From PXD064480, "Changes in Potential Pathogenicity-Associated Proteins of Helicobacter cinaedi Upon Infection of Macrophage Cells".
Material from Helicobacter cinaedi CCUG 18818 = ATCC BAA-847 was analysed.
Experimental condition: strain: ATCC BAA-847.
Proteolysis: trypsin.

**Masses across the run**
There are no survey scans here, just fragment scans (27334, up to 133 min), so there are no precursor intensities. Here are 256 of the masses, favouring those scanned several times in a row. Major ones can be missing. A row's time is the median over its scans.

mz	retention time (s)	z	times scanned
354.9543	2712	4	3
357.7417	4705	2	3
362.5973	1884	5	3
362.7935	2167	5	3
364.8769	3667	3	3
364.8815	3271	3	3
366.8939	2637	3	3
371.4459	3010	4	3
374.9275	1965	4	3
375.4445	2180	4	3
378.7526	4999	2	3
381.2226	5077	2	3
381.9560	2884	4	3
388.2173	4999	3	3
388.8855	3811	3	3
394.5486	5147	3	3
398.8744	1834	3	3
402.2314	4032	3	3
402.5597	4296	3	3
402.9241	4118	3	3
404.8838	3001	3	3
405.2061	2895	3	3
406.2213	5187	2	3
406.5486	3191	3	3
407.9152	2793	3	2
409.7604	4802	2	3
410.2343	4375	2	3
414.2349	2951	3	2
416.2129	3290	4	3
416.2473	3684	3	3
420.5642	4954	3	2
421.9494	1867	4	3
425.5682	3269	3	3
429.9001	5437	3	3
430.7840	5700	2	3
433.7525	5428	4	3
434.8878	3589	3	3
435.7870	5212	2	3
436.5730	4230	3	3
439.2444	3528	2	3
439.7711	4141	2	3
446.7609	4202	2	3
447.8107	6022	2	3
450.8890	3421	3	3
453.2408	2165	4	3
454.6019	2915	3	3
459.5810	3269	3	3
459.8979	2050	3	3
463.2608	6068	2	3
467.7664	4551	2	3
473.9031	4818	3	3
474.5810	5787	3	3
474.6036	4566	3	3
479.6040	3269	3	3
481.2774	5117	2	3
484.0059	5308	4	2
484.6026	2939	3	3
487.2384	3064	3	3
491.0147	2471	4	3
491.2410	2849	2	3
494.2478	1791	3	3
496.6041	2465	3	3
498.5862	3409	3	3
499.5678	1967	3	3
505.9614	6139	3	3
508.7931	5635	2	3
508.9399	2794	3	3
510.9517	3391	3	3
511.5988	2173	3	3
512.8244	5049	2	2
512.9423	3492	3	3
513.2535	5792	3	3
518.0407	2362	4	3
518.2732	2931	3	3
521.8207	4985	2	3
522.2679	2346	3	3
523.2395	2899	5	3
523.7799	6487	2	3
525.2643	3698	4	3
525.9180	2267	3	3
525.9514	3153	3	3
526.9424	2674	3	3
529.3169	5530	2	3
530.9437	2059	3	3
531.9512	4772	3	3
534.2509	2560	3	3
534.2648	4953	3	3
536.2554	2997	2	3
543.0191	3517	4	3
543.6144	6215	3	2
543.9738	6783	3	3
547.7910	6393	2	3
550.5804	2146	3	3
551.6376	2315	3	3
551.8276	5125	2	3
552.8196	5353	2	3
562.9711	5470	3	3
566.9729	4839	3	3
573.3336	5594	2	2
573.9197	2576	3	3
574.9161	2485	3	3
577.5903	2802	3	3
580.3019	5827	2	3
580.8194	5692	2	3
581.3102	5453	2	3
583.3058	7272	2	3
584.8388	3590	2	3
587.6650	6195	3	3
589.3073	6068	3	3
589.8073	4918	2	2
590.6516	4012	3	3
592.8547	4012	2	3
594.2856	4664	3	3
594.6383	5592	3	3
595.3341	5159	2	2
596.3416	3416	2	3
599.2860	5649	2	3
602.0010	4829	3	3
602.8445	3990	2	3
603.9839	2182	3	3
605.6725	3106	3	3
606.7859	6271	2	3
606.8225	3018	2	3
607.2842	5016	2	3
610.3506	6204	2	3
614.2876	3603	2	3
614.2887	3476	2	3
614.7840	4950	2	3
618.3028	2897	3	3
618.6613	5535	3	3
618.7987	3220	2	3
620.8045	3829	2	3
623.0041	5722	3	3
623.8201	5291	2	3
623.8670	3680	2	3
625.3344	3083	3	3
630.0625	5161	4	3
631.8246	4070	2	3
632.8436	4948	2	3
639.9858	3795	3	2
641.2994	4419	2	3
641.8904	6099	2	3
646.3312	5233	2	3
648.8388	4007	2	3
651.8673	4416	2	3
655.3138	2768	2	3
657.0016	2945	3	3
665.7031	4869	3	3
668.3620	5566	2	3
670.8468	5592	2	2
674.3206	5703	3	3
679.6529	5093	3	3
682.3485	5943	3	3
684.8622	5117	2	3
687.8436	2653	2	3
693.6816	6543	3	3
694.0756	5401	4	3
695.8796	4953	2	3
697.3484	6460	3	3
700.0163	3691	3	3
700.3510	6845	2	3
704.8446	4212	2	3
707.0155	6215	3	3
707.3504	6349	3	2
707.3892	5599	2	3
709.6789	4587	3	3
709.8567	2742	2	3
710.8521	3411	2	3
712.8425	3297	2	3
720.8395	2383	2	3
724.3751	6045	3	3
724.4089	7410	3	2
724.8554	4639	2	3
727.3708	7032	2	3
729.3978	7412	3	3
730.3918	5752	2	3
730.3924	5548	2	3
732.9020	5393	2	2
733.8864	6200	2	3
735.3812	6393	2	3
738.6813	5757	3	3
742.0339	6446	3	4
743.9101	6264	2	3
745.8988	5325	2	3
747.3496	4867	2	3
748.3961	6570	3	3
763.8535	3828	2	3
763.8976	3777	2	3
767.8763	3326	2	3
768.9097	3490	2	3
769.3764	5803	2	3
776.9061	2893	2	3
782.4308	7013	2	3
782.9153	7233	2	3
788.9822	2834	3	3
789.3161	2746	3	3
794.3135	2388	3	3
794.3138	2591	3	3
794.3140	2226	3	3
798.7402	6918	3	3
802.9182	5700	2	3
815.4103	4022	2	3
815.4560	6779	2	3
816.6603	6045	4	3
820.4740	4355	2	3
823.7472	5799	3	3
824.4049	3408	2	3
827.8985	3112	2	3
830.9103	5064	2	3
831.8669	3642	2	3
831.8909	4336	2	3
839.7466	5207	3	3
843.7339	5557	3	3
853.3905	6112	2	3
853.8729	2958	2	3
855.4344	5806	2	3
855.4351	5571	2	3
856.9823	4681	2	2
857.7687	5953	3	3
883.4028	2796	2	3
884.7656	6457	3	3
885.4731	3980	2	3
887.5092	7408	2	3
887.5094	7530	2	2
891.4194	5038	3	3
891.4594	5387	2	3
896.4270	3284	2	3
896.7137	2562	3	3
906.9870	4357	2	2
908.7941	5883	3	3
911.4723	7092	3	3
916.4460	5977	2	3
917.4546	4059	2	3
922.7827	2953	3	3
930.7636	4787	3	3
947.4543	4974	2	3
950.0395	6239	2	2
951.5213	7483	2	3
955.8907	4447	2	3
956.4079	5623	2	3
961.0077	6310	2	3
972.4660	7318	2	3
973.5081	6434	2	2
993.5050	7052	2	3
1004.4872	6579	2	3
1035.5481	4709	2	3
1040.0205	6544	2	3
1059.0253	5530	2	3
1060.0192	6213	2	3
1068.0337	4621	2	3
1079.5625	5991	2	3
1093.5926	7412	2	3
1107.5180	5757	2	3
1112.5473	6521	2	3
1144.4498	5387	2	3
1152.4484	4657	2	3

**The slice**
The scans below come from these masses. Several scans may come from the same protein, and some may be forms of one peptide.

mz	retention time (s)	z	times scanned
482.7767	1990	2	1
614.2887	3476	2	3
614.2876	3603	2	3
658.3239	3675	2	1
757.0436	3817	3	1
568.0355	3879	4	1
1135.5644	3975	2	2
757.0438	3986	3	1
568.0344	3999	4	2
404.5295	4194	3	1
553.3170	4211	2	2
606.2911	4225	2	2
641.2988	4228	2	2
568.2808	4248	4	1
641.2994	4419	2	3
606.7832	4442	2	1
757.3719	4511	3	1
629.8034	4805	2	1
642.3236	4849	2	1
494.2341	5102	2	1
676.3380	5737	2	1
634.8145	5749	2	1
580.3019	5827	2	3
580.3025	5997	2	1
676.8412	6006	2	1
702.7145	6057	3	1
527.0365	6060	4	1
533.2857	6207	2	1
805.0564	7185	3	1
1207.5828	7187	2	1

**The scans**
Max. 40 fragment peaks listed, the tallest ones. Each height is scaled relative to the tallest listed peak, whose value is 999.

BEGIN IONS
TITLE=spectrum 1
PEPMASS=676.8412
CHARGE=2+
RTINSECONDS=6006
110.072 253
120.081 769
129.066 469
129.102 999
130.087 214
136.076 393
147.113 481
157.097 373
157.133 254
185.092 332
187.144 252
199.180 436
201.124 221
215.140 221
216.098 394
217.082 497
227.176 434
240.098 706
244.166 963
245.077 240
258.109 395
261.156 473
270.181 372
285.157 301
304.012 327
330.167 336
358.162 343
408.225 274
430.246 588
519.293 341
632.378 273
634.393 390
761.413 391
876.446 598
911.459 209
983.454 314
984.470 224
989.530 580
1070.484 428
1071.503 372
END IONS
Annotation:
147.11,y1 +K
430.25,y3 +PW
983.45,y8
1070.48,y9 +S
129.10,y1-H2O
130.09,y1-NH3
408.23,b5-H2O
157.13,a2
120.08,immonium F
136.08,immonium Y
Candidate: LAPSGYGFEPWK via the M+1 peak
Reliability: very likely
Could also be: n/a
From: Nitroreducatase family protein (HCBAA847_0825, A0AAI8MM00)

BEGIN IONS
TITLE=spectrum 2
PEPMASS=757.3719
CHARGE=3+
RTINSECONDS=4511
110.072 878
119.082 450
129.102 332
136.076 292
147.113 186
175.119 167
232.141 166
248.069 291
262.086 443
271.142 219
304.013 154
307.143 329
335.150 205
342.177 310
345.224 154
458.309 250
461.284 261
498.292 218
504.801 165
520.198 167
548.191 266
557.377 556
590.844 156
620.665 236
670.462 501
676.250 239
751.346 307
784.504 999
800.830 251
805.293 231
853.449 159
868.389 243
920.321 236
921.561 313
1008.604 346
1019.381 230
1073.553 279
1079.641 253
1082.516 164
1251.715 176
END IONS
Annotation:
175.12,y1 +R
232.14,y2 +G
345.22,y3 +L
458.31,y4 +I
557.38,y5 +V
670.46,y6 +I
784.50,y7 +N
921.56,y8 +H
461.28,y8^2
1008.60,y9 +S
504.80,y9^2
1079.64,y10 +A
590.84,y11^2 +T
1251.72,y12 +A
620.67,y17^3
248.07,b2 +SC[Carbamidomethyl]
548.19,b4 +YH
676.25,b5 +Q
805.29,b6 +E
920.32,b7 +N[Deamidated]
1019.38,b8 +V
800.83,b14^2
853.45,y16-NH3^2
520.20,a4
110.07,immonium H
136.08,immonium Y
Candidate: SC[Carbamidomethyl]YHQEN[Deamidated]VATASHNIVILGR
Reliability: near certain
Could also be: n/a
From: Nitroreducatase family protein (HCBAA847_0825, A0AAI8MM00)

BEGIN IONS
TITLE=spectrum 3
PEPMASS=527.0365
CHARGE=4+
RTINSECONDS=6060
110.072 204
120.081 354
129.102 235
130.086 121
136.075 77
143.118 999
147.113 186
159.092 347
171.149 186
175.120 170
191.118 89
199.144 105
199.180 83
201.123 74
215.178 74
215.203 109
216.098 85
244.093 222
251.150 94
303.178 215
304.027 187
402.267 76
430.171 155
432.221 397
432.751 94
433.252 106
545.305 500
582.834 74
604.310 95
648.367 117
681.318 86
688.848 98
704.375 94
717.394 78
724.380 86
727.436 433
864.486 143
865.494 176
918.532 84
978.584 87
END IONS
Annotation:
175.12,y1 +R
303.18,y3 +AG
432.22,y4 +E
545.31,y5 +L
604.31,b5
717.39,b6 +I
724.38,b13^2
120.08,immonium F
Candidate: FNDKVITKSDLDAILEAGR
Reliability: very likely
Could also be: n/a
From: Nitroreducatase family protein (HCBAA847_0825, A0AAI8MM00)

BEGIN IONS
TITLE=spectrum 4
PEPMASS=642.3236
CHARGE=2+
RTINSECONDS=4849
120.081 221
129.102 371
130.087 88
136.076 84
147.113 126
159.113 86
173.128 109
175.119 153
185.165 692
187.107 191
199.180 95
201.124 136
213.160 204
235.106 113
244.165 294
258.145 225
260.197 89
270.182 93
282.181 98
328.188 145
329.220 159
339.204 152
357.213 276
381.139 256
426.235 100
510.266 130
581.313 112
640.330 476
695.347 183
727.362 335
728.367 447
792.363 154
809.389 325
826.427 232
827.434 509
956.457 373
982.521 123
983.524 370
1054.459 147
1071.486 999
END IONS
Annotation:
175.12,y1 +R
510.27,y4 +TFS
695.35,y6 +NA
809.39,y7 +N
956.46,y8 +F
1071.49,y9 +D
213.16,b2 +VI
328.19,b3 +D
792.36,y7-NH3
1054.46,y9-NH3
185.17,a2
235.11,internal FS
120.08,immonium F
Candidate: VIDFNNATFSR
Reliability: near certain
Could also be: n/a
From: DNA 3'-5' helicase (HCBAA847_0707, A0AAI8MLX5)

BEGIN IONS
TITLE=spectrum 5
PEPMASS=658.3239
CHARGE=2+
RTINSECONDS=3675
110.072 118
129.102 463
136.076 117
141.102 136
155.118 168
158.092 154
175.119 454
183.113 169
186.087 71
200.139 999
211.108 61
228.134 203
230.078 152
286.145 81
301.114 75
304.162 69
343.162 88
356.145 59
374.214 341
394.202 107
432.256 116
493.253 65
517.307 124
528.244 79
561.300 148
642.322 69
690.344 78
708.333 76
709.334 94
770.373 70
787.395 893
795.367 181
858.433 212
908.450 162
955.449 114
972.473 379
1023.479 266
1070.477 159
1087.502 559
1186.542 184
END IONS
Annotation:
175.12,y1 +R
708.33,y6
795.37,y7 +S
908.45,y8 +L
1023.48,y9 +D
1186.54,y10 +Y
158.09,y1-NH3
136.08,immonium Y
709.33,y6 iso1
Candidate: KYDLSSMESVR via the M+1 peak
Reliability: near certain
Could also be: n/a
From: DNA 3'-5' helicase (HCBAA847_0707, A0AAI8MLX5)

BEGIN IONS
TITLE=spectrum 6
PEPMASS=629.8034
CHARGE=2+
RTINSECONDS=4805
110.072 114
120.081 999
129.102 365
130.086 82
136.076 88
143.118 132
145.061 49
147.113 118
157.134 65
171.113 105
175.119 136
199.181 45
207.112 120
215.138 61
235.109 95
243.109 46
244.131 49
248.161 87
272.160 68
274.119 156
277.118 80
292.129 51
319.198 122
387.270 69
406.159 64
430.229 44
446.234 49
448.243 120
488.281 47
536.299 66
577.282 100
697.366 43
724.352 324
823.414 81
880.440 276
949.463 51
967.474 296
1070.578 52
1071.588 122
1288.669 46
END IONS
Annotation:
147.11,y1 +K
248.16,y2 +T
319.20,y3 +A
448.24,y4 +E
577.28,y5 +E
724.35,y6 +F
823.41,y7 +V
880.44,y8 +G
967.47,y9 +S
145.06,b2 +GS
292.13,b3 +F
129.10,y1-H2O
130.09,y1-NH3
430.23,y4-H2O
949.46,y9-H2O
274.12,b3-H2O
207.11,internal SF-CO
235.11,internal SF
244.13,internal SGV
277.12,internal FE
406.16,internal FEE
120.08,immonium F
Candidate: GSFSGVFEEATK
Reliability: near certain
Could also be: n/a
From: DNA 3'-5' helicase (HCBAA847_0707, A0AAI8MLX5)

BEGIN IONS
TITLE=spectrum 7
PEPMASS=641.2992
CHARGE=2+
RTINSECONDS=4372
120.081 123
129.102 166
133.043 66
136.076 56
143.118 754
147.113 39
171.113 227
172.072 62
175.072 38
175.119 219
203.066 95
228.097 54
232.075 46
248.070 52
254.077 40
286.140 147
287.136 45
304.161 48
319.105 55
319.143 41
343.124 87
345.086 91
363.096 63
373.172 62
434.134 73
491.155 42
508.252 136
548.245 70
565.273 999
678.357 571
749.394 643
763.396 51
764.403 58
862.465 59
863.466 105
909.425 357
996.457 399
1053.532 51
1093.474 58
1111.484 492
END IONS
Annotation:
175.12,y1 +R
304.16,y2 +E
508.25,y4 +GF
565.27,y5 +G
678.36,y6 +I
749.39,y7 +A
909.43,y8 +C[Carbamidomethyl]
996.46,y9 +S
1111.48,y10 +D
171.11,b2 +GI
286.14,b3 +D
373.17,b4 +S
287.14,y2-NH3
548.25,y5-NH3
1093.47,y10-H2O
143.12,a2
175.07,internal DS-CO
203.07,internal DS
232.08,internal C[Carbamidomethyl]A
248.07,internal SC[Carbamidomethyl]
319.11,internal SC[Carbamidomethyl]A
345.09,internal DSC[Carbamidomethyl]-H2O
363.10,internal DSC[Carbamidomethyl]
434.13,internal DSC[Carbamidomethyl]A
120.08,immonium F
133.04,immonium C(cam)
Candidate: GIDSC[Carbamidomethyl]AIGGFER
Reliability: near certain
Could also be: n/a
From: Nitroreducatase family protein (HCBAA847_0825, A0AAI8MM00)

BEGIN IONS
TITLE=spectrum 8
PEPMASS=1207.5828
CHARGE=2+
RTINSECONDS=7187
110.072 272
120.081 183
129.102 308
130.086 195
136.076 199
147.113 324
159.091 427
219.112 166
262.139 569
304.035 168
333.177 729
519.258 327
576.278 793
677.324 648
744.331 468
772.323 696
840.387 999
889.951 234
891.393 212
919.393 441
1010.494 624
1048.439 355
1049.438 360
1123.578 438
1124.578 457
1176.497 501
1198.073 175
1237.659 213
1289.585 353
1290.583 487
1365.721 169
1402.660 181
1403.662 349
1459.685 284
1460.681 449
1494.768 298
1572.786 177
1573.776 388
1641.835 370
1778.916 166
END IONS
Annotation:
147.11,y1 +K
262.14,y2 +D
333.18,y3 +A
519.26,y4 +W
576.28,y5 +G
677.32,y6 +T
840.39,y7 +Y
1010.49,y9 +GI
1123.58,y10 +L
219.11,b2 +FA
772.32,b7
919.39,b8 +F
1048.44,b9 +E
1176.50,b10 +Q
1289.59,b11 +I
1402.66,b12 +L
1459.69,b13 +G
129.10,y1-H2O
130.09,y1-NH3
744.33,a7
891.39,a8
1198.07,parent-NH3^2
110.07,immonium H
120.08,immonium F
136.08,immonium Y
159.09,immonium W
1049.44,b9 iso1
1124.58,y10 iso1
1290.58,b11 iso1
1403.66,b12 iso1
1460.68,b13 iso1
Candidate: FATDEAHFEQILGIYTGWADK via the M+2 peak
Reliability: near certain
Could also be: n/a
From: Nitroreducatase family protein (HCBAA847_0825, A0AAI8MM00)

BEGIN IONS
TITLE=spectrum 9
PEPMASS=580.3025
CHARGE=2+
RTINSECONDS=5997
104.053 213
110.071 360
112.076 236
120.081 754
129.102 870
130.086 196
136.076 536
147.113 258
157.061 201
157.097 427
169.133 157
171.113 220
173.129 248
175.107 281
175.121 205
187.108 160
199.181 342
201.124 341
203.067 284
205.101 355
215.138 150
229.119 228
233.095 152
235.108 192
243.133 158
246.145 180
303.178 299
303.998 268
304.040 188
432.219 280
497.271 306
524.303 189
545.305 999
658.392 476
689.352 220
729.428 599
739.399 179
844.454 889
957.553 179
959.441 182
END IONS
Against scan 3, the neutral mass is about 945.53 Da lighter. Shared peaks include scan 3's y1, y3, y4 and y5.
Annotation:
175.12,y1 +R
303.18,y3 +AG
432.22,y4 +E
545.31,y5 +L
658.39,y6 +I
729.43,y7 +A
844.45,y8 +D
203.07,b2 +SD
Candidate: SDLDAILEAGR
Reliability: near certain
Could also be: n/a
From: Nitroreducatase family protein (HCBAA847_0825, A0AAI8MM00)

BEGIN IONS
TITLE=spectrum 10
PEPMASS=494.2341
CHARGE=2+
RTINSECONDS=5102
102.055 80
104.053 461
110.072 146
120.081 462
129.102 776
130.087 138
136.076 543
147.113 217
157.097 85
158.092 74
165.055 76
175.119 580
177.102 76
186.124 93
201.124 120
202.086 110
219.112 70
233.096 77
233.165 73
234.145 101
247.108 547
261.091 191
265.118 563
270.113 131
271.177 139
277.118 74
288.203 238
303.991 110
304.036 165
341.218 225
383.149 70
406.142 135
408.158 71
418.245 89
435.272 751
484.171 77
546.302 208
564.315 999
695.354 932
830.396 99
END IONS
Annotation:
175.12,y1 +R
288.20,y2 +L
435.27,y3 +F
564.32,y4 +E
695.35,y5 +M
158.09,y1-NH3
271.18,y2-NH3
418.25,y3-NH3
546.30,y4-H2O
406.14,b3-H2O
102.06,a1
265.12,a2
233.10,internal ME-CO
261.09,internal ME
277.12,internal EF
408.16,internal MEF
104.05,immonium M
120.08,immonium F
136.08,immonium Y
Candidate: EYMEFLR
Reliability: near certain
Could also be: n/a
From: DNA 3'-5' helicase (HCBAA847_0707, A0AAI8MLX5)

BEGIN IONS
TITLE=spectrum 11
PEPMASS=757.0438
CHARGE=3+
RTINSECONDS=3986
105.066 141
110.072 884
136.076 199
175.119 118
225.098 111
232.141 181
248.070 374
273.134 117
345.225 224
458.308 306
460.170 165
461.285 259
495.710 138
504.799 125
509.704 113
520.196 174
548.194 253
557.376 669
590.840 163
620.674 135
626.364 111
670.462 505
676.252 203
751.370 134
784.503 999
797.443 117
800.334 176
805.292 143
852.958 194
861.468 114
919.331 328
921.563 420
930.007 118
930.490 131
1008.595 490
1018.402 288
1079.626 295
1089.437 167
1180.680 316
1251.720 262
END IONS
Compared with scan 2, this peptide measures about 0.98 Da lighter. The peaks in common include scan 2's y7, y8, y8^2, y9, y9^2, y10, y11^2 and y12. Shifted by that mass, divided by the ion's charge: that scan's b7 to 919.33, b8 to 1018.40, b14^2 to 800.33.
Annotation:
175.12,y1 +R
232.14,y2 +G
345.23,y3 +L
458.31,y4 +I
557.38,y5 +V
670.46,y6 +I
784.50,y7 +N
921.56,y8 +H
461.29,y8^2
1008.60,y9 +S
504.80,y9^2
1079.63,y10 +A
1180.68,y11 +T
590.84,y11^2
1251.72,y12 +A
626.36,y12^2
797.44,y15^2 +ENV
861.47,y16^2 +Q
930.01,y17^2 +H
248.07,b2 +SC[Carbamidomethyl]
548.19,b4 +YH
676.25,b5 +Q
805.29,b6 +E
919.33,b7 +N
460.17,b7^2
1018.40,b8 +V
509.70,b8^2
1089.44,b9 +A
800.33,b14^2
852.96,y16-NH3^2
520.20,a4
751.37,parent-NH3^3
225.10,internal SH
110.07,immonium H
136.08,immonium Y
Candidate: SC[Carbamidomethyl]YHQENVATASHNIVILGR
Reliability: near certain
Could also be: n/a
From: Nitroreducatase family protein (HCBAA847_0825, A0AAI8MM00)

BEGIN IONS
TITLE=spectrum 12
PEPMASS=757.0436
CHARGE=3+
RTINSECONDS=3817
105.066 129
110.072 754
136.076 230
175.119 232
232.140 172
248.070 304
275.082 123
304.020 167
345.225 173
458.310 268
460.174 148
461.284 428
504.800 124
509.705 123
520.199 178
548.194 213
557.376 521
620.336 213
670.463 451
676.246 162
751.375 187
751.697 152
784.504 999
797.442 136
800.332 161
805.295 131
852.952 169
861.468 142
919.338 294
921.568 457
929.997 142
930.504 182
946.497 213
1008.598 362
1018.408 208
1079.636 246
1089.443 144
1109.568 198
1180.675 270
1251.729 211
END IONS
The same precursor as scan 11, but 3 min earlier. Recurring here: that scan's y9, y9^2, y10, y11, y12, y15^2, y16^2 and y17^2.
Annotation:
175.12,y1 +R
232.14,y2 +G
345.23,y3 +L
458.31,y4 +I
557.38,y5 +V
670.46,y6 +I
784.50,y7 +N
921.57,y8 +H
461.28,y8^2
1008.60,y9 +S
504.80,y9^2
1079.64,y10 +A
1180.68,y11 +T
1251.73,y12 +A
797.44,y15^2 +ENV
861.47,y16^2 +Q
930.00,y17^2 +H
620.34,y17^3
248.07,b2 +SC[Carbamidomethyl]
548.19,b4 +YH
676.25,b5 +Q
805.30,b6 +E
919.34,b7 +N
460.17,b7^2
1018.41,b8 +V
509.71,b8^2
1089.44,b9 +A
800.33,b14^2
852.95,y16-NH3^2
520.20,a4
751.38,parent-NH3^3
110.07,immonium H
136.08,immonium Y
930.50,y17^2 iso1
Candidate: SC[Carbamidomethyl]YHQENVATASHNIVILGR
Reliability: near certain
Could also be: n/a
From: Nitroreducatase family protein (HCBAA847_0825, A0AAI8MM00)

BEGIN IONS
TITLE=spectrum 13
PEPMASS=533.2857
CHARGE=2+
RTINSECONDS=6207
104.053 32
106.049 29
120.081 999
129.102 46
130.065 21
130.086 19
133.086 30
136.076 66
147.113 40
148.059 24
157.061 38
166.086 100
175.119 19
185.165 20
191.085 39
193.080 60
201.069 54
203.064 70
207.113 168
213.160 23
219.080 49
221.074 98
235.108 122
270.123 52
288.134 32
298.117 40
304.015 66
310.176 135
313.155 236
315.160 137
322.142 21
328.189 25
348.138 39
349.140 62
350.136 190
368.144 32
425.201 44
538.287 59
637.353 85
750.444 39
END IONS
Annotation:
147.11,y1 +K
310.18,y2 +Y
425.20,y3 +D
538.29,y4 +L
637.35,y5 +V
750.44,y6 +I
129.10,y1-H2O
130.09,y1-NH3
298.12,b2-H2O
288.13,a2
136.08,immonium Y
Candidate: EWIVLDYK
Reliability: near certain
Could also be: n/a
From: DNA 3'-5' helicase (HCBAA847_0707, A0AAI8MLX5)

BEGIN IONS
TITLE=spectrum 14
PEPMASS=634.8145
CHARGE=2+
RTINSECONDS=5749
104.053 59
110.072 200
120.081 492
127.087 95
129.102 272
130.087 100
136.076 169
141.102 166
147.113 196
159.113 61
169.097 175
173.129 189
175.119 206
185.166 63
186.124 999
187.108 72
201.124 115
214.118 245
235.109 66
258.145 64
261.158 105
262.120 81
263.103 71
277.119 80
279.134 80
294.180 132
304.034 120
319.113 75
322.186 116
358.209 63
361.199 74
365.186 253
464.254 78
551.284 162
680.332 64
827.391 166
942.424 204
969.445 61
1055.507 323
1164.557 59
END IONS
Annotation:
147.11,y1 +K
365.19,y3 +SM
464.25,y4 +V
551.28,y5 +S
680.33,y6 +E
827.39,y7 +F
942.42,y8 +D
1055.51,y9 +L
214.12,b2 +NV
129.10,y1-H2O
130.09,y1-NH3
186.12,a2
159.11,internal SV-CO
169.10,internal SV-H2O
187.11,internal SV
235.11,internal DF-CO
263.10,internal DF
277.12,internal FE
104.05,immonium M
120.08,immonium F
Candidate: NVLDFESVSMK
Reliability: near certain
Could also be: n/a
From: DNA 3'-5' helicase (HCBAA847_0707, A0AAI8MLX5)

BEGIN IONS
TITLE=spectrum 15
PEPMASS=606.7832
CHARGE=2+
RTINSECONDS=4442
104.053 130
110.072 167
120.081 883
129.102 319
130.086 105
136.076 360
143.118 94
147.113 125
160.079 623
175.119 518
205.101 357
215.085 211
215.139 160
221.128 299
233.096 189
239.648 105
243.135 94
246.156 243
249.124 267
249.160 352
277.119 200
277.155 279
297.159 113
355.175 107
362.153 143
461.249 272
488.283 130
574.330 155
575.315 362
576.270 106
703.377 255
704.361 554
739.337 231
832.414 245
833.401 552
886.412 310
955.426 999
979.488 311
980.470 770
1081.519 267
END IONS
Annotation:
175.12,y1 +R
246.16,y2 +A
488.28,y4 +LQ[Deamidated]
575.32,y5 +S
704.36,y6 +E
833.40,y7 +E
980.47,y8 +F
1081.52,y9 +T
233.10,b2 +MT
215.09,b2-H2O
362.15,b3-H2O
205.10,a2
215.14,internal LQ[Deamidated]-CO
221.13,internal TF-CO
243.14,internal LQ[Deamidated]
249.12,internal TF
277.12,internal FE
104.05,immonium M
120.08,immonium F
Candidate: MTFEESLQ[Deamidated]AR
Reliability: near certain
Could also be: n/a
From: Nitroreducatase family protein (HCBAA847_0825, A0AAI8MM00)

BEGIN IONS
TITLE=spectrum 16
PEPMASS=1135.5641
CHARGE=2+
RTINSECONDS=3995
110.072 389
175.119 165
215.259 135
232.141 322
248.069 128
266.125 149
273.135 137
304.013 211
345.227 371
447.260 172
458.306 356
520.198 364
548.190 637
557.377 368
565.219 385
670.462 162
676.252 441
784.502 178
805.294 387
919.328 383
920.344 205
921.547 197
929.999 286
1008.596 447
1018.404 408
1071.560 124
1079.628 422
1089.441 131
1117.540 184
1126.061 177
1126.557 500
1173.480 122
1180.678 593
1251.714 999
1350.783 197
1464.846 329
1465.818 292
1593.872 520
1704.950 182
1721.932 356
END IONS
Annotation:
175.12,y1 +R
232.14,y2 +G
345.23,y3 +L
458.31,y4 +I
557.38,y5 +V
670.46,y6 +I
784.50,y7 +N
1008.60,y9 +SH
1079.63,y10 +A
1180.68,y11 +T
1251.71,y12 +A
1350.78,y13 +V
1593.87,y15 +EN
1721.93,y16 +Q
930.00,y17^2 +H
248.07,b2 +SC[Carbamidomethyl]
548.19,b4 +YH
676.25,b5 +Q
805.29,b6 +E
919.33,b7 +N
1018.40,b8 +V
1089.44,b9 +A
520.20,a4
1126.06,parent-H2O^2
1126.56,parent-NH3^2
266.13,internal HQ
110.07,immonium H
Candidate: SC[Carbamidomethyl]YHQENVATASHNIVILGR via the M+1 peak
Reliability: near certain
Could also be: n/a
From: Nitroreducatase family protein (HCBAA847_0825, A0AAI8MM00)

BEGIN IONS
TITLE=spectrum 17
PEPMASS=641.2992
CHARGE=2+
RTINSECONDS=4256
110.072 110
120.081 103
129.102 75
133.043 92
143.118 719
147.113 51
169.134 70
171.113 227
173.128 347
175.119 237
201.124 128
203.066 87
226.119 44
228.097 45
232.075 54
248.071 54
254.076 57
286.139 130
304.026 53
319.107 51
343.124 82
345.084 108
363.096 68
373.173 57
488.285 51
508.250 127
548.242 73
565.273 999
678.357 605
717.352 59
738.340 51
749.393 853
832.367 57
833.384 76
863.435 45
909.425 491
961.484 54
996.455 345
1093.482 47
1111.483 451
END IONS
Same precursor as scan 7, but 2 min earlier. Shared peaks include scan 7's y1, y4, y5, y6, y7, y8, y9 and y10.
Annotation:
175.12,y1 +R
508.25,y4 +GFE
565.27,y5 +G
678.36,y6 +I
749.39,y7 +A
909.43,y8 +C[Carbamidomethyl]
996.46,y9 +S
1111.48,y10 +D
171.11,b2 +GI
286.14,b3 +D
373.17,b4 +S
548.24,y5-NH3
1093.48,y10-H2O
143.12,a2
203.07,internal DS
232.08,internal C[Carbamidomethyl]A
248.07,internal SC[Carbamidomethyl]
319.11,internal SC[Carbamidomethyl]A
345.08,internal DSC[Carbamidomethyl]-H2O
363.10,internal DSC[Carbamidomethyl]
120.08,immonium F
133.04,immonium C(cam)
Candidate: GIDSC[Carbamidomethyl]AIGGFER
Reliability: near certain
Could also be: n/a
From: Nitroreducatase family protein (HCBAA847_0825, A0AAI8MM00)

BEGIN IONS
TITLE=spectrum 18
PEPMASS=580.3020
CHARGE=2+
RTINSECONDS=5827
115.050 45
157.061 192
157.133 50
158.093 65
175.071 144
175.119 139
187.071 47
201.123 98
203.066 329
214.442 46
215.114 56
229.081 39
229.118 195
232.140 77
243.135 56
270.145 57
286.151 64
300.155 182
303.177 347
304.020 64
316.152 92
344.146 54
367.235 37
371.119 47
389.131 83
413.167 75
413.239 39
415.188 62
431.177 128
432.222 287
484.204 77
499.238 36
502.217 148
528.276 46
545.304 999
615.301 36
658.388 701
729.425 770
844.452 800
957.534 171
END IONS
Same precursor as scan 9, but 3 min earlier. Recurring here: that scan's b2, y1, y3, y4, y5, y6, y7 and y8.
Annotation:
175.12,y1 +R
232.14,y2 +G
303.18,y3 +A
432.22,y4 +E
545.30,y5 +L
658.39,y6 +I
729.43,y7 +A
844.45,y8 +D
957.53,y9 +L
203.07,b2 +SD
316.15,b3 +L
431.18,b4 +D
502.22,b5 +A
615.30,b6 +I
158.09,y1-NH3
215.11,y2-NH3
286.15,y3-NH3
528.28,y5-NH3
413.17,b4-H2O
484.20,b5-H2O
175.07,a2
187.07,internal DA
201.12,internal DL-CO
229.12,internal DL
243.14,internal LE
300.16,internal LDA
344.15,internal DLD
413.24,internal LDAI
Candidate: SDLDAILEAGR
Reliability: near certain
Could also be: n/a
From: Nitroreducatase family protein (HCBAA847_0825, A0AAI8MM00)

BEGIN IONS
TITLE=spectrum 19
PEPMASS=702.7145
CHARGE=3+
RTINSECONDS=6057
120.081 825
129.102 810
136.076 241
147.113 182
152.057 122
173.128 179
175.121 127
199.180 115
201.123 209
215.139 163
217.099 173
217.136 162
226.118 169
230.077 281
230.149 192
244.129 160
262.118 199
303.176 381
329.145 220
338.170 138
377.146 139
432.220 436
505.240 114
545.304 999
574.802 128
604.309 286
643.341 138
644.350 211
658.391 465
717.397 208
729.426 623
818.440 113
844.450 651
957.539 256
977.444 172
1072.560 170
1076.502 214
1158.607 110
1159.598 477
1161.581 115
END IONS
Annotation:
175.12,y1 +R
303.18,y3 +AG
432.22,y4 +E
545.30,y5 +L
658.39,y6 +I
729.43,y7 +A
844.45,y8 +D
957.54,y9 +L
1072.56,y10 +D
1159.60,y11 +S
644.35,y12^2 +K
262.12,b2 +FN
377.15,b3 +D
505.24,b4 +K
604.31,b5 +V
717.40,b6 +I
818.44,b7 +T
574.80,b10^2 +KSD
215.14,internal IT
230.08,internal ND
230.15,internal TK
244.13,internal DK
120.08,immonium F
Candidate: FNDKVITKSDLDAILEAGR via the M+1 peak
Reliability: near certain
Could also be: n/a
From: Nitroreducatase family protein (HCBAA847_0825, A0AAI8MM00)

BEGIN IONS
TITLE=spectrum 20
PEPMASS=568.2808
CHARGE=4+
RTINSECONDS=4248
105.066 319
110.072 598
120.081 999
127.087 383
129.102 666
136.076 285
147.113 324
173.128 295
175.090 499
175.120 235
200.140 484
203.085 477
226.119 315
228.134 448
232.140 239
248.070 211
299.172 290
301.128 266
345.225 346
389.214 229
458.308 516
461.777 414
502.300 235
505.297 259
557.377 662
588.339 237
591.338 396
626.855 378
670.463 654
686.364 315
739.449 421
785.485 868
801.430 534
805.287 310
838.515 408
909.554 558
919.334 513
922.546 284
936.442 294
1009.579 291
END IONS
The same neutral mass as scan 2, in a different charge state, but 4 min earlier. A modification may sit on another residue here, which would move the fragments between the two sites. Recurring here: scan 2's b2, b6, y1, y2, y3, y4, y5 and y6.
Annotation:
175.12,y1 +R
232.14,y2 +G
345.23,y3 +L
458.31,y4 +I
557.38,y5 +V
670.46,y6 +I
785.49,y7 +N[Deamidated]
922.55,y8 +H
461.78,y8^2
1009.58,y9 +S
505.30,y9^2
591.34,y11^2 +TA
626.86,y12^2 +A
248.07,b2 +SC[Carbamidomethyl]
805.29,b6
919.33,b7 +N
301.13,internal YH
110.07,immonium H
136.08,immonium Y
Candidate: SC[Carbamidomethyl]YHQENVATASHN[Deamidated]IVILGR
Reliability: near certain
Could also be: n/a
From: Nitroreducatase family protein (HCBAA847_0825, A0AAI8MM00)

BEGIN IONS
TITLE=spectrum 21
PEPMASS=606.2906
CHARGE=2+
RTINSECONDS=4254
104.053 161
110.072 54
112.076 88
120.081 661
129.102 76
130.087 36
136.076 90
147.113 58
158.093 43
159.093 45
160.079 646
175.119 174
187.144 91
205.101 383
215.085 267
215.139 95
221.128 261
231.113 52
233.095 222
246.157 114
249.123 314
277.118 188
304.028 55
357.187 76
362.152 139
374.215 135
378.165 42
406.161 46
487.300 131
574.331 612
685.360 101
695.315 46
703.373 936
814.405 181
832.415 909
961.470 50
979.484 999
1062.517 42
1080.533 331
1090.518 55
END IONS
Relative to scan 15, this peptide measures about 0.99 Da lighter. Shared peaks include scan 15's b2, y1 and y2. Shifted by that mass: that scan's y4 to 487.30, y5 to 574.33, y6 to 703.37, y7 to 832.42, y8 to 979.48.
Annotation:
175.12,y1 +R
246.16,y2 +A
374.22,y3 +Q
487.30,y4 +L
574.33,y5 +S
703.37,y6 +E
832.42,y7 +E
979.48,y8 +F
1080.53,y9 +T
233.10,b2 +MT
158.09,y1-NH3
357.19,y3-NH3
685.36,y6-H2O
814.41,y7-H2O
961.47,y8-H2O
1062.52,y9-H2O
215.09,b2-H2O
362.15,b3-H2O
205.10,a2
221.13,internal TF-CO
231.11,internal TF-H2O
249.12,internal TF
277.12,internal FE
378.17,internal TFE
406.16,internal FEE
104.05,immonium M
120.08,immonium F
Candidate: MTFEESLQAR
Reliability: near certain
Could also be: n/a
From: Nitroreducatase family protein (HCBAA847_0825, A0AAI8MM00)

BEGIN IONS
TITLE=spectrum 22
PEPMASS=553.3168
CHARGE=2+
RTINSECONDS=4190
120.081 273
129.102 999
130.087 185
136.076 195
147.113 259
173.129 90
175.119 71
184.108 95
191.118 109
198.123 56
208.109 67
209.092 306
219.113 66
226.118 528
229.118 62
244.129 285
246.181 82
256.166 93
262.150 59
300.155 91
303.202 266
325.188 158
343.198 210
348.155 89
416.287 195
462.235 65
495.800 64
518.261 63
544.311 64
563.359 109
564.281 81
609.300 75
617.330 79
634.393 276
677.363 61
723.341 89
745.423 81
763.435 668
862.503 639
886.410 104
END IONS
Annotation:
147.11,y1 +K
246.18,y2 +V
303.20,y3 +G
416.29,y4 +L
563.36,y5 +F
634.39,y6 +A
763.44,y7 +E
862.50,y8 +V
495.80,y9^2 +K
244.13,b2 +DK
343.20,b3 +V
129.10,y1-H2O
130.09,y1-NH3
745.42,y7-H2O
226.12,b2-H2O
325.19,b3-H2O
544.31,parent-H2O^2
191.12,internal AF-CO
219.11,internal AF
229.12,internal VE
300.16,internal VEA
348.16,internal EAF
120.08,immonium F
Candidate: DKVEAFLGVK
Reliability: near certain
Could also be: n/a
From: Nitroreducatase family protein (HCBAA847_0825, A0AAI8MM00)

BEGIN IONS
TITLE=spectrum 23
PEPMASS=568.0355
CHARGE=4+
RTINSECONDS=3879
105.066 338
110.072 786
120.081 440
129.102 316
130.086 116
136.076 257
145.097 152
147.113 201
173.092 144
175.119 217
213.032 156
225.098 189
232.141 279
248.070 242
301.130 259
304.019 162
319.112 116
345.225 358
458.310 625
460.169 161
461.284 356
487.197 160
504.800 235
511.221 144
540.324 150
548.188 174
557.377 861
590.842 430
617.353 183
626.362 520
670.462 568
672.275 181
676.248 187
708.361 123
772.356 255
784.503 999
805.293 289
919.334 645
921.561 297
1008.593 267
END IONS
Same neutral mass as scan 11, at another charge, but 2 min earlier. Shared peaks include scan 11's y6, y7, y8, y8^2, y9, y9^2, y11^2 and y12^2.
Annotation:
175.12,y1 +R
232.14,y2 +G
345.23,y3 +L
458.31,y4 +I
557.38,y5 +V
670.46,y6 +I
784.50,y7 +N
921.56,y8 +H
461.28,y8^2
1008.59,y9 +S
504.80,y9^2
540.32,y10^2 +A
590.84,y11^2 +T
626.36,y12^2 +A
248.07,b2 +SC[Carbamidomethyl]
548.19,b4 +YH
676.25,b5 +Q
805.29,b6 +E
919.33,b7 +N
460.17,b7^2
617.35,y12-H2O^2
145.10,internal AT-CO
173.09,internal AT
225.10,internal SH
301.13,internal YH
110.07,immonium H
136.08,immonium Y
Candidate: SC[Carbamidomethyl]YHQENVATASHNIVILGR
Reliability: near certain
Could also be: n/a
From: Nitroreducatase family protein (HCBAA847_0825, A0AAI8MM00)

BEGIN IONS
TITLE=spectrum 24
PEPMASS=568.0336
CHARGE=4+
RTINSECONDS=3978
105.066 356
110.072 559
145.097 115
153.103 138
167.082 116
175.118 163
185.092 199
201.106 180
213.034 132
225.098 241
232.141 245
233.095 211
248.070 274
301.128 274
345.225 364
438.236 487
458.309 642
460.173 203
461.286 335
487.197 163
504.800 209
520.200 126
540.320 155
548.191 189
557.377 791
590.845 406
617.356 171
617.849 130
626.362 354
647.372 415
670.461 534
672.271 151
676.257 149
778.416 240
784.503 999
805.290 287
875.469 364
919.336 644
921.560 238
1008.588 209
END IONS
The same neutral mass as scan 12, at another charge, but 3 min later. Shared peaks include that scan's y4, y5, y6, y7, y8, y8^2, y9 and y9^2.
Annotation:
175.12,y1 +R
232.14,y2 +G
345.23,y3 +L
458.31,y4 +I
557.38,y5 +V
670.46,y6 +I
784.50,y7 +N
921.56,y8 +H
461.29,y8^2
1008.59,y9 +S
504.80,y9^2
540.32,y10^2 +A
590.85,y11^2 +T
626.36,y12^2 +A
248.07,b2 +SC[Carbamidomethyl]
548.19,b4 +YH
676.26,b5 +Q
805.29,b6 +E
919.34,b7 +N
460.17,b7^2
617.36,y12-H2O^2
617.85,y12-NH3^2
520.20,a4
225.10,internal SH
301.13,internal YH
110.07,immonium H
Candidate: SC[Carbamidomethyl]YHQENVATASHNIVILGR
Reliability: near certain
Could also be: n/a
From: Nitroreducatase family protein (HCBAA847_0825, A0AAI8MM00)

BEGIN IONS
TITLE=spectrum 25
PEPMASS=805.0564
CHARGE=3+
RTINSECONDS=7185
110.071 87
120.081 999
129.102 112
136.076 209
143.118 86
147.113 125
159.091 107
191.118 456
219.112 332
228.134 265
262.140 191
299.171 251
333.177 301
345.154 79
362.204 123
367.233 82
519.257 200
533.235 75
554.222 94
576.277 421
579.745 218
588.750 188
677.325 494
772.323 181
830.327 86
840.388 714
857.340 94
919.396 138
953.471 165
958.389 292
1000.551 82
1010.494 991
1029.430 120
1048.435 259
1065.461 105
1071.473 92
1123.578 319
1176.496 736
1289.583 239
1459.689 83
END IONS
Annotation:
147.11,y1 +K
262.14,y2 +D
333.18,y3 +A
519.26,y4 +W
576.28,y5 +G
677.33,y6 +T
840.39,y7 +Y
953.47,y8 +I
1010.49,y9 +G
1123.58,y10 +L
219.11,b2 +FA
772.32,b7
919.40,b8 +F
1048.44,b9 +E
1176.50,b10 +Q
588.75,b10^2
1289.58,b11 +I
1459.69,b13 +LG
129.10,y1-H2O
579.75,b10-H2O^2
191.12,a2
345.15,internal TGW
110.07,immonium H
120.08,immonium F
136.08,immonium Y
159.09,immonium W
Candidate: FATDEAHFEQILGIYTGWADK via the M+1 peak
Reliability: near certain
Could also be: n/a
From: Nitroreducatase family protein (HCBAA847_0825, A0AAI8MM00)

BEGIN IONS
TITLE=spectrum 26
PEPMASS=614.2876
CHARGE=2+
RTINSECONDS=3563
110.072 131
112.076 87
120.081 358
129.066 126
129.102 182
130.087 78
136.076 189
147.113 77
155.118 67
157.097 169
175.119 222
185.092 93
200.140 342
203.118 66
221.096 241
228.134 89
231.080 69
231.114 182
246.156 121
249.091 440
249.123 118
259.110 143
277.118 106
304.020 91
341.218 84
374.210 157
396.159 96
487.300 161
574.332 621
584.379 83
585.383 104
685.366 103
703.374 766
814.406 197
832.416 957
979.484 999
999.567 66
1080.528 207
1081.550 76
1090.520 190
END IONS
Compared with scan 21, this peptide measures about 15.99 Da heavier. Recurring here: scan 21's y1, y2, y4, y5, y6, y7, y8 and y9. Shifted by that mass: scan 21's b2 to 249.09.
Annotation:
175.12,y1 +R
246.16,y2 +A
487.30,y4 +LQ
574.33,y5 +S
703.37,y6 +E
832.42,y7 +E
979.48,y8 +F
1080.53,y9 +T
249.09,b2 +M[Oxidation]T
396.16,b3 +F
685.37,y6-H2O
814.41,y7-H2O
185.09,b2-CH4SO
231.08,b2-H2O
221.10,a2
231.11,internal TF-H2O
249.12,internal TF
259.11,internal FE-H2O
277.12,internal FE
120.08,immonium F
Candidate: M[Oxidation]TFEESLQAR
Reliability: near certain
Could also be: n/a
From: Nitroreducatase family protein (HCBAA847_0825, A0AAI8MM00)

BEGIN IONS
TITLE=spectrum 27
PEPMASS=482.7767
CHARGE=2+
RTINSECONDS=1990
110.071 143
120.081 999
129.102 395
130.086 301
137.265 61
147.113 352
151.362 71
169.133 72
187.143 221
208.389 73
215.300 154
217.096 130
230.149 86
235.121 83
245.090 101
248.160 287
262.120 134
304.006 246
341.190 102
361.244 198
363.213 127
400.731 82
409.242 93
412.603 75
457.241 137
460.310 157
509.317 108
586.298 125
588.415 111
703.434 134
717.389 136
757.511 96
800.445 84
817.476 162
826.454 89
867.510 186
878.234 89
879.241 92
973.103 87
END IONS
Annotation:
147.11,y1 +K
248.16,y2 +T
361.24,y3 +I
460.31,y4 +V
703.43,y6 +DK
817.48,y7 +N
409.24,y7^2
262.12,b2 +FN
717.39,b6
129.10,y1-H2O
130.09,y1-NH3
230.15,y2-H2O
400.73,y7-NH3^2
245.09,b2-NH3
586.30,b5-H2O
457.24,internal NDKV
120.08,immonium F
Candidate: FNDKVITK
Reliability: near certain
Could also be: n/a
From: Nitroreducatase family protein (HCBAA847_0825, A0AAI8MM00)

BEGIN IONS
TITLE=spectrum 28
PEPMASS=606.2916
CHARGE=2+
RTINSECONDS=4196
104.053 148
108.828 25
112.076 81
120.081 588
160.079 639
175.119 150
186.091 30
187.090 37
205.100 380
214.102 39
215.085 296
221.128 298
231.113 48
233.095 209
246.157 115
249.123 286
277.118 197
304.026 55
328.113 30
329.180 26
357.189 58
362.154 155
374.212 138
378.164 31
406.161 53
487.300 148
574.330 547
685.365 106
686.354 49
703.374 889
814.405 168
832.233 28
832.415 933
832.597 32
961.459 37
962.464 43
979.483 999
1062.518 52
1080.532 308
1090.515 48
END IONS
The same precursor as scan 21. Recurring here: scan 21's y2, y3, y4, y5, y6, y7, y8 and y9.
Annotation:
175.12,y1 +R
246.16,y2 +A
374.21,y3 +Q
487.30,y4 +L
574.33,y5 +S
703.37,y6 +E
832.42,y7 +E
979.48,y8 +F
1080.53,y9 +T
233.10,b2 +MT
357.19,y3-NH3
685.37,y6-H2O
814.41,y7-H2O
962.46,y8-NH3
1062.52,y9-H2O
215.09,b2-H2O
362.15,b3-H2O
205.10,a2
221.13,internal TF-CO
231.11,internal TF-H2O
249.12,internal TF
277.12,internal FE
329.18,internal SLQ
378.16,internal TFE
406.16,internal FEE
104.05,immonium M
120.08,immonium F
Candidate: MTFEESLQAR
Reliability: near certain
Could also be: n/a
From: Nitroreducatase family protein (HCBAA847_0825, A0AAI8MM00)

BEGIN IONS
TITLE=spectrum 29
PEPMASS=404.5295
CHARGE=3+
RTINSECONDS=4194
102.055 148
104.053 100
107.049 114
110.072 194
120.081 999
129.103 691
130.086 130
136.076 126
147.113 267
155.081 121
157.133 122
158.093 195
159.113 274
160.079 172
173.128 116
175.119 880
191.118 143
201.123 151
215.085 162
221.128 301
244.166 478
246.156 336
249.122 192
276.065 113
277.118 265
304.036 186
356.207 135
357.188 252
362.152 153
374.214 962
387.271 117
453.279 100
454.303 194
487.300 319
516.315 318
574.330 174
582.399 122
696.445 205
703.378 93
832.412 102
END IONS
The same neutral mass as scan 21, at another charge. The peaks in common include scan 21's y1, y2, y3, y4, y5, y6 and y7.
Annotation:
175.12,y1 +R
246.16,y2 +A
374.21,y3 +Q
487.30,y4 +L
574.33,y5 +S
703.38,y6 +E
832.41,y7 +E
158.09,y1-NH3
356.21,y3-H2O
357.19,y3-NH3
215.09,b2-H2O
362.15,b3-H2O
173.13,internal SL-CO
201.12,internal SL
221.13,internal TF-CO
249.12,internal TF
277.12,internal FE
102.06,immonium E
104.05,immonium M
120.08,immonium F
Candidate: MTFEESLQAR
Reliability: near certain
Could also be: n/a
From: Nitroreducatase family protein (HCBAA847_0825, A0AAI8MM00)

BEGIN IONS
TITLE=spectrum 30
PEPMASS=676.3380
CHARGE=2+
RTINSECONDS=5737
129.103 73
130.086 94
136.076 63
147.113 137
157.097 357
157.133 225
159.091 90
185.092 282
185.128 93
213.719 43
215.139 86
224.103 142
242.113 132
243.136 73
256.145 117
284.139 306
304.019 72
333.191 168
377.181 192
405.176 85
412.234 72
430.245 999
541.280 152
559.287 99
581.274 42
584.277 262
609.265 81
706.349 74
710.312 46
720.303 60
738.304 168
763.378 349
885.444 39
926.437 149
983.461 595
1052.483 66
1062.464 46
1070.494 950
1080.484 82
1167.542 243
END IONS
Annotation:
147.11,y1 +K
333.19,y2 +W
430.25,y3 +P
559.29,y4 +E
706.35,y5 +F
763.38,y6 +G
926.44,y7 +Y
983.46,y8 +G
1070.49,y9 +S
1167.54,y10 +P
584.28,y10^2
185.13,b2 +LA
129.10,y1-H2O
130.09,y1-NH3
412.23,y3-H2O
541.28,y4-H2O
1052.48,y9-H2O
157.13,a2
157.10,internal PS-CO
185.09,internal PS
224.10,internal PSG-H2O
242.11,internal PSG
256.15,internal PW-CO
284.14,internal PW
405.18,internal PSGY
609.27,internal PSGYGF
136.08,immonium Y
159.09,immonium W
Candidate: LAPSGYGFEPWK
Reliability: near certain
Could also be: n/a
From: Nitroreducatase family protein (HCBAA847_0825, A0AAI8MM00)

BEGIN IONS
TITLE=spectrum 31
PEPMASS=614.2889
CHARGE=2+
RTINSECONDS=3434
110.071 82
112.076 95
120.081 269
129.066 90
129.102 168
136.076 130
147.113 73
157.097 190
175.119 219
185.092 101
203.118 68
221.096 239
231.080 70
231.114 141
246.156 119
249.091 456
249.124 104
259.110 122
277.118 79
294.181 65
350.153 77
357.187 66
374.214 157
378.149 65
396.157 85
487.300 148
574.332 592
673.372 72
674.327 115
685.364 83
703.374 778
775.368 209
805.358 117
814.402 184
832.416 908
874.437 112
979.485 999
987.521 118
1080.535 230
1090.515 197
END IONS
The same precursor as scan 26, but 2 min earlier. Shared peaks include scan 26's y1, y2, y4, y5, y6, y7, y8 and y9.
Annotation:
175.12,y1 +R
246.16,y2 +A
374.21,y3 +Q
487.30,y4 +L
574.33,y5 +S
703.37,y6 +E
832.42,y7 +E
979.49,y8 +F
1080.54,y9 +T
249.09,b2 +M[Oxidation]T
396.16,b3 +F
357.19,y3-NH3
685.36,y6-H2O
814.40,y7-H2O
185.09,b2-CH4SO
231.08,b2-H2O
378.15,b3-H2O
221.10,a2
231.11,internal TF-H2O
249.12,internal TF
259.11,internal FE-H2O
277.12,internal FE
120.08,immonium F
Candidate: M[Oxidation]TFEESLQAR
Reliability: near certain
Could also be: n/a
From: Nitroreducatase family protein (HCBAA847_0825, A0AAI8MM00)

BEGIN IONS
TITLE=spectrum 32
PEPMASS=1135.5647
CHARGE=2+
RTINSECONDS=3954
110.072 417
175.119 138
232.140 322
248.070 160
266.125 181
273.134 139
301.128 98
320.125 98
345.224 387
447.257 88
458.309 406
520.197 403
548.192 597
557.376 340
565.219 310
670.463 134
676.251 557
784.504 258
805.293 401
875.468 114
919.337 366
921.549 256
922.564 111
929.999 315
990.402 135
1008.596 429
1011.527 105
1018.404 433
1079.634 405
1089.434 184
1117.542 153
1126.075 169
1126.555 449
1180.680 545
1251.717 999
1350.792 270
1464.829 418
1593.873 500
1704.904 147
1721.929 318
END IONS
Annotation:
175.12,y1 +R
232.14,y2 +G
345.22,y3 +L
458.31,y4 +I
557.38,y5 +V
670.46,y6 +I
784.50,y7 +N
1008.60,y9 +SH
1079.63,y10 +A
1180.68,y11 +T
1251.72,y12 +A
1350.79,y13 +V
1464.83,y14 +N
1593.87,y15 +E
1721.93,y16 +Q
930.00,y17^2 +H
1011.53,y18^2 +Y
248.07,b2 +SC[Carbamidomethyl]
548.19,b4 +YH
676.25,b5 +Q
805.29,b6 +E
919.34,b7 +N
1018.40,b8 +V
1089.43,b9 +A
1704.90,y16-NH3
520.20,a4
1126.56,parent-NH3^2
266.13,internal HQ
273.13,internal YH-CO
301.13,internal YH
110.07,immonium H
Candidate: SC[Carbamidomethyl]YHQENVATASHNIVILGR via the M+1 peak
Reliability: near certain
Could also be: n/a
From: Nitroreducatase family protein (HCBAA847_0825, A0AAI8MM00)

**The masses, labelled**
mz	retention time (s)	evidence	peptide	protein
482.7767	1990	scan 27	FNDKVITK	Nitroreducatase family protein (A0AAI8MM00)
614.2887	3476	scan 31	M[Oxidation]TFEESLQAR	Nitroreducatase family protein (A0AAI8MM00)
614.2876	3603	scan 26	M[Oxidation]TFEESLQAR	Nitroreducatase family protein (A0AAI8MM00)
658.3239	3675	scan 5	KYDLSSMESVR via the M+1 peak	DNA 3'-5' helicase (A0AAI8MLX5)
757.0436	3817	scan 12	SC[Carbamidomethyl]YHQENVATASHNIVILGR	Nitroreducatase family protein (A0AAI8MM00)
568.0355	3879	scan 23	SC[Carbamidomethyl]YHQENVATASHNIVILGR	Nitroreducatase family protein (A0AAI8MM00)
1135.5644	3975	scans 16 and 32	SC[Carbamidomethyl]YHQENVATASHNIVILGR via the M+1 peak	Nitroreducatase family protein (A0AAI8MM00)
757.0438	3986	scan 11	SC[Carbamidomethyl]YHQENVATASHNIVILGR	Nitroreducatase family protein (A0AAI8MM00)
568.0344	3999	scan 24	SC[Carbamidomethyl]YHQENVATASHNIVILGR	Nitroreducatase family protein (A0AAI8MM00)
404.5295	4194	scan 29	MTFEESLQAR	Nitroreducatase family protein (A0AAI8MM00)
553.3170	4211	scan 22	DKVEAFLGVK	Nitroreducatase family protein (A0AAI8MM00)
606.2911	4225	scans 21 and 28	MTFEESLQAR	Nitroreducatase family protein (A0AAI8MM00)
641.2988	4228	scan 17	GIDSC[Carbamidomethyl]AIGGFER	Nitroreducatase family protein (A0AAI8MM00)
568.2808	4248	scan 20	SC[Carbamidomethyl]YHQENVATASHN[Deamidated]IVILGR	Nitroreducatase family protein (A0AAI8MM00)
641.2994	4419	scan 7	GIDSC[Carbamidomethyl]AIGGFER	Nitroreducatase family protein (A0AAI8MM00)
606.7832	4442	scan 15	MTFEESLQ[Deamidated]AR	Nitroreducatase family protein (A0AAI8MM00)
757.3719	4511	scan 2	SC[Carbamidomethyl]YHQEN[Deamidated]VATASHNIVILGR	Nitroreducatase family protein (A0AAI8MM00)
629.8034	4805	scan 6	GSFSGVFEEATK	DNA 3'-5' helicase (A0AAI8MLX5)
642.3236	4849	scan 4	VIDFNNATFSR	DNA 3'-5' helicase (A0AAI8MLX5)
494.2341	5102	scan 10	EYMEFLR	DNA 3'-5' helicase (A0AAI8MLX5)
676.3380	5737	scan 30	LAPSGYGFEPWK	Nitroreducatase family protein (A0AAI8MM00)
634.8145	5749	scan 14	NVLDFESVSMK	DNA 3'-5' helicase (A0AAI8MLX5)
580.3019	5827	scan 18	SDLDAILEAGR	Nitroreducatase family protein (A0AAI8MM00)
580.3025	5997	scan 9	SDLDAILEAGR	Nitroreducatase family protein (A0AAI8MM00)
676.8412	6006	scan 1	LAPSGYGFEPWK via the M+1 peak	Nitroreducatase family protein (A0AAI8MM00)
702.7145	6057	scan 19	FNDKVITKSDLDAILEAGR via the M+1 peak	Nitroreducatase family protein (A0AAI8MM00)
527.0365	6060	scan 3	FNDKVITKSDLDAILEAGR	Nitroreducatase family protein (A0AAI8MM00)
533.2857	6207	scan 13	EWIVLDYK	DNA 3'-5' helicase (A0AAI8MLX5)
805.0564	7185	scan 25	FATDEAHFEQILGIYTGWADK via the M+1 peak	Nitroreducatase family protein (A0AAI8MM00)
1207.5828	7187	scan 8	FATDEAHFEQILGIYTGWADK via the M+2 peak	Nitroreducatase family protein (A0AAI8MM00)

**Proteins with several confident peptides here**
- Scans 1, 2, 3, 7, 8, 9, 11, 12, 15, 16, 17, 18, 19, 20, 21, 22, 23, 24, 25, 26, 27, 28, 29, 30, 31 and 32: 9 peptides of Nitroreducatase family protein (HCBAA847_0825, A0AAI8MM00). These scans cover residues 1-10, 16-46, 61-80, 97-117 and 146-167 of its 203 residues.
- Scans 4, 5, 6, 10, 13 and 14: 6 peptides of DNA 3'-5' helicase (HCBAA847_0707, A0AAI8MLX5). These scans cover residues 259-269, 310-320, 395-406, 423-433, 927-934 and 949-955 of its 991 residues.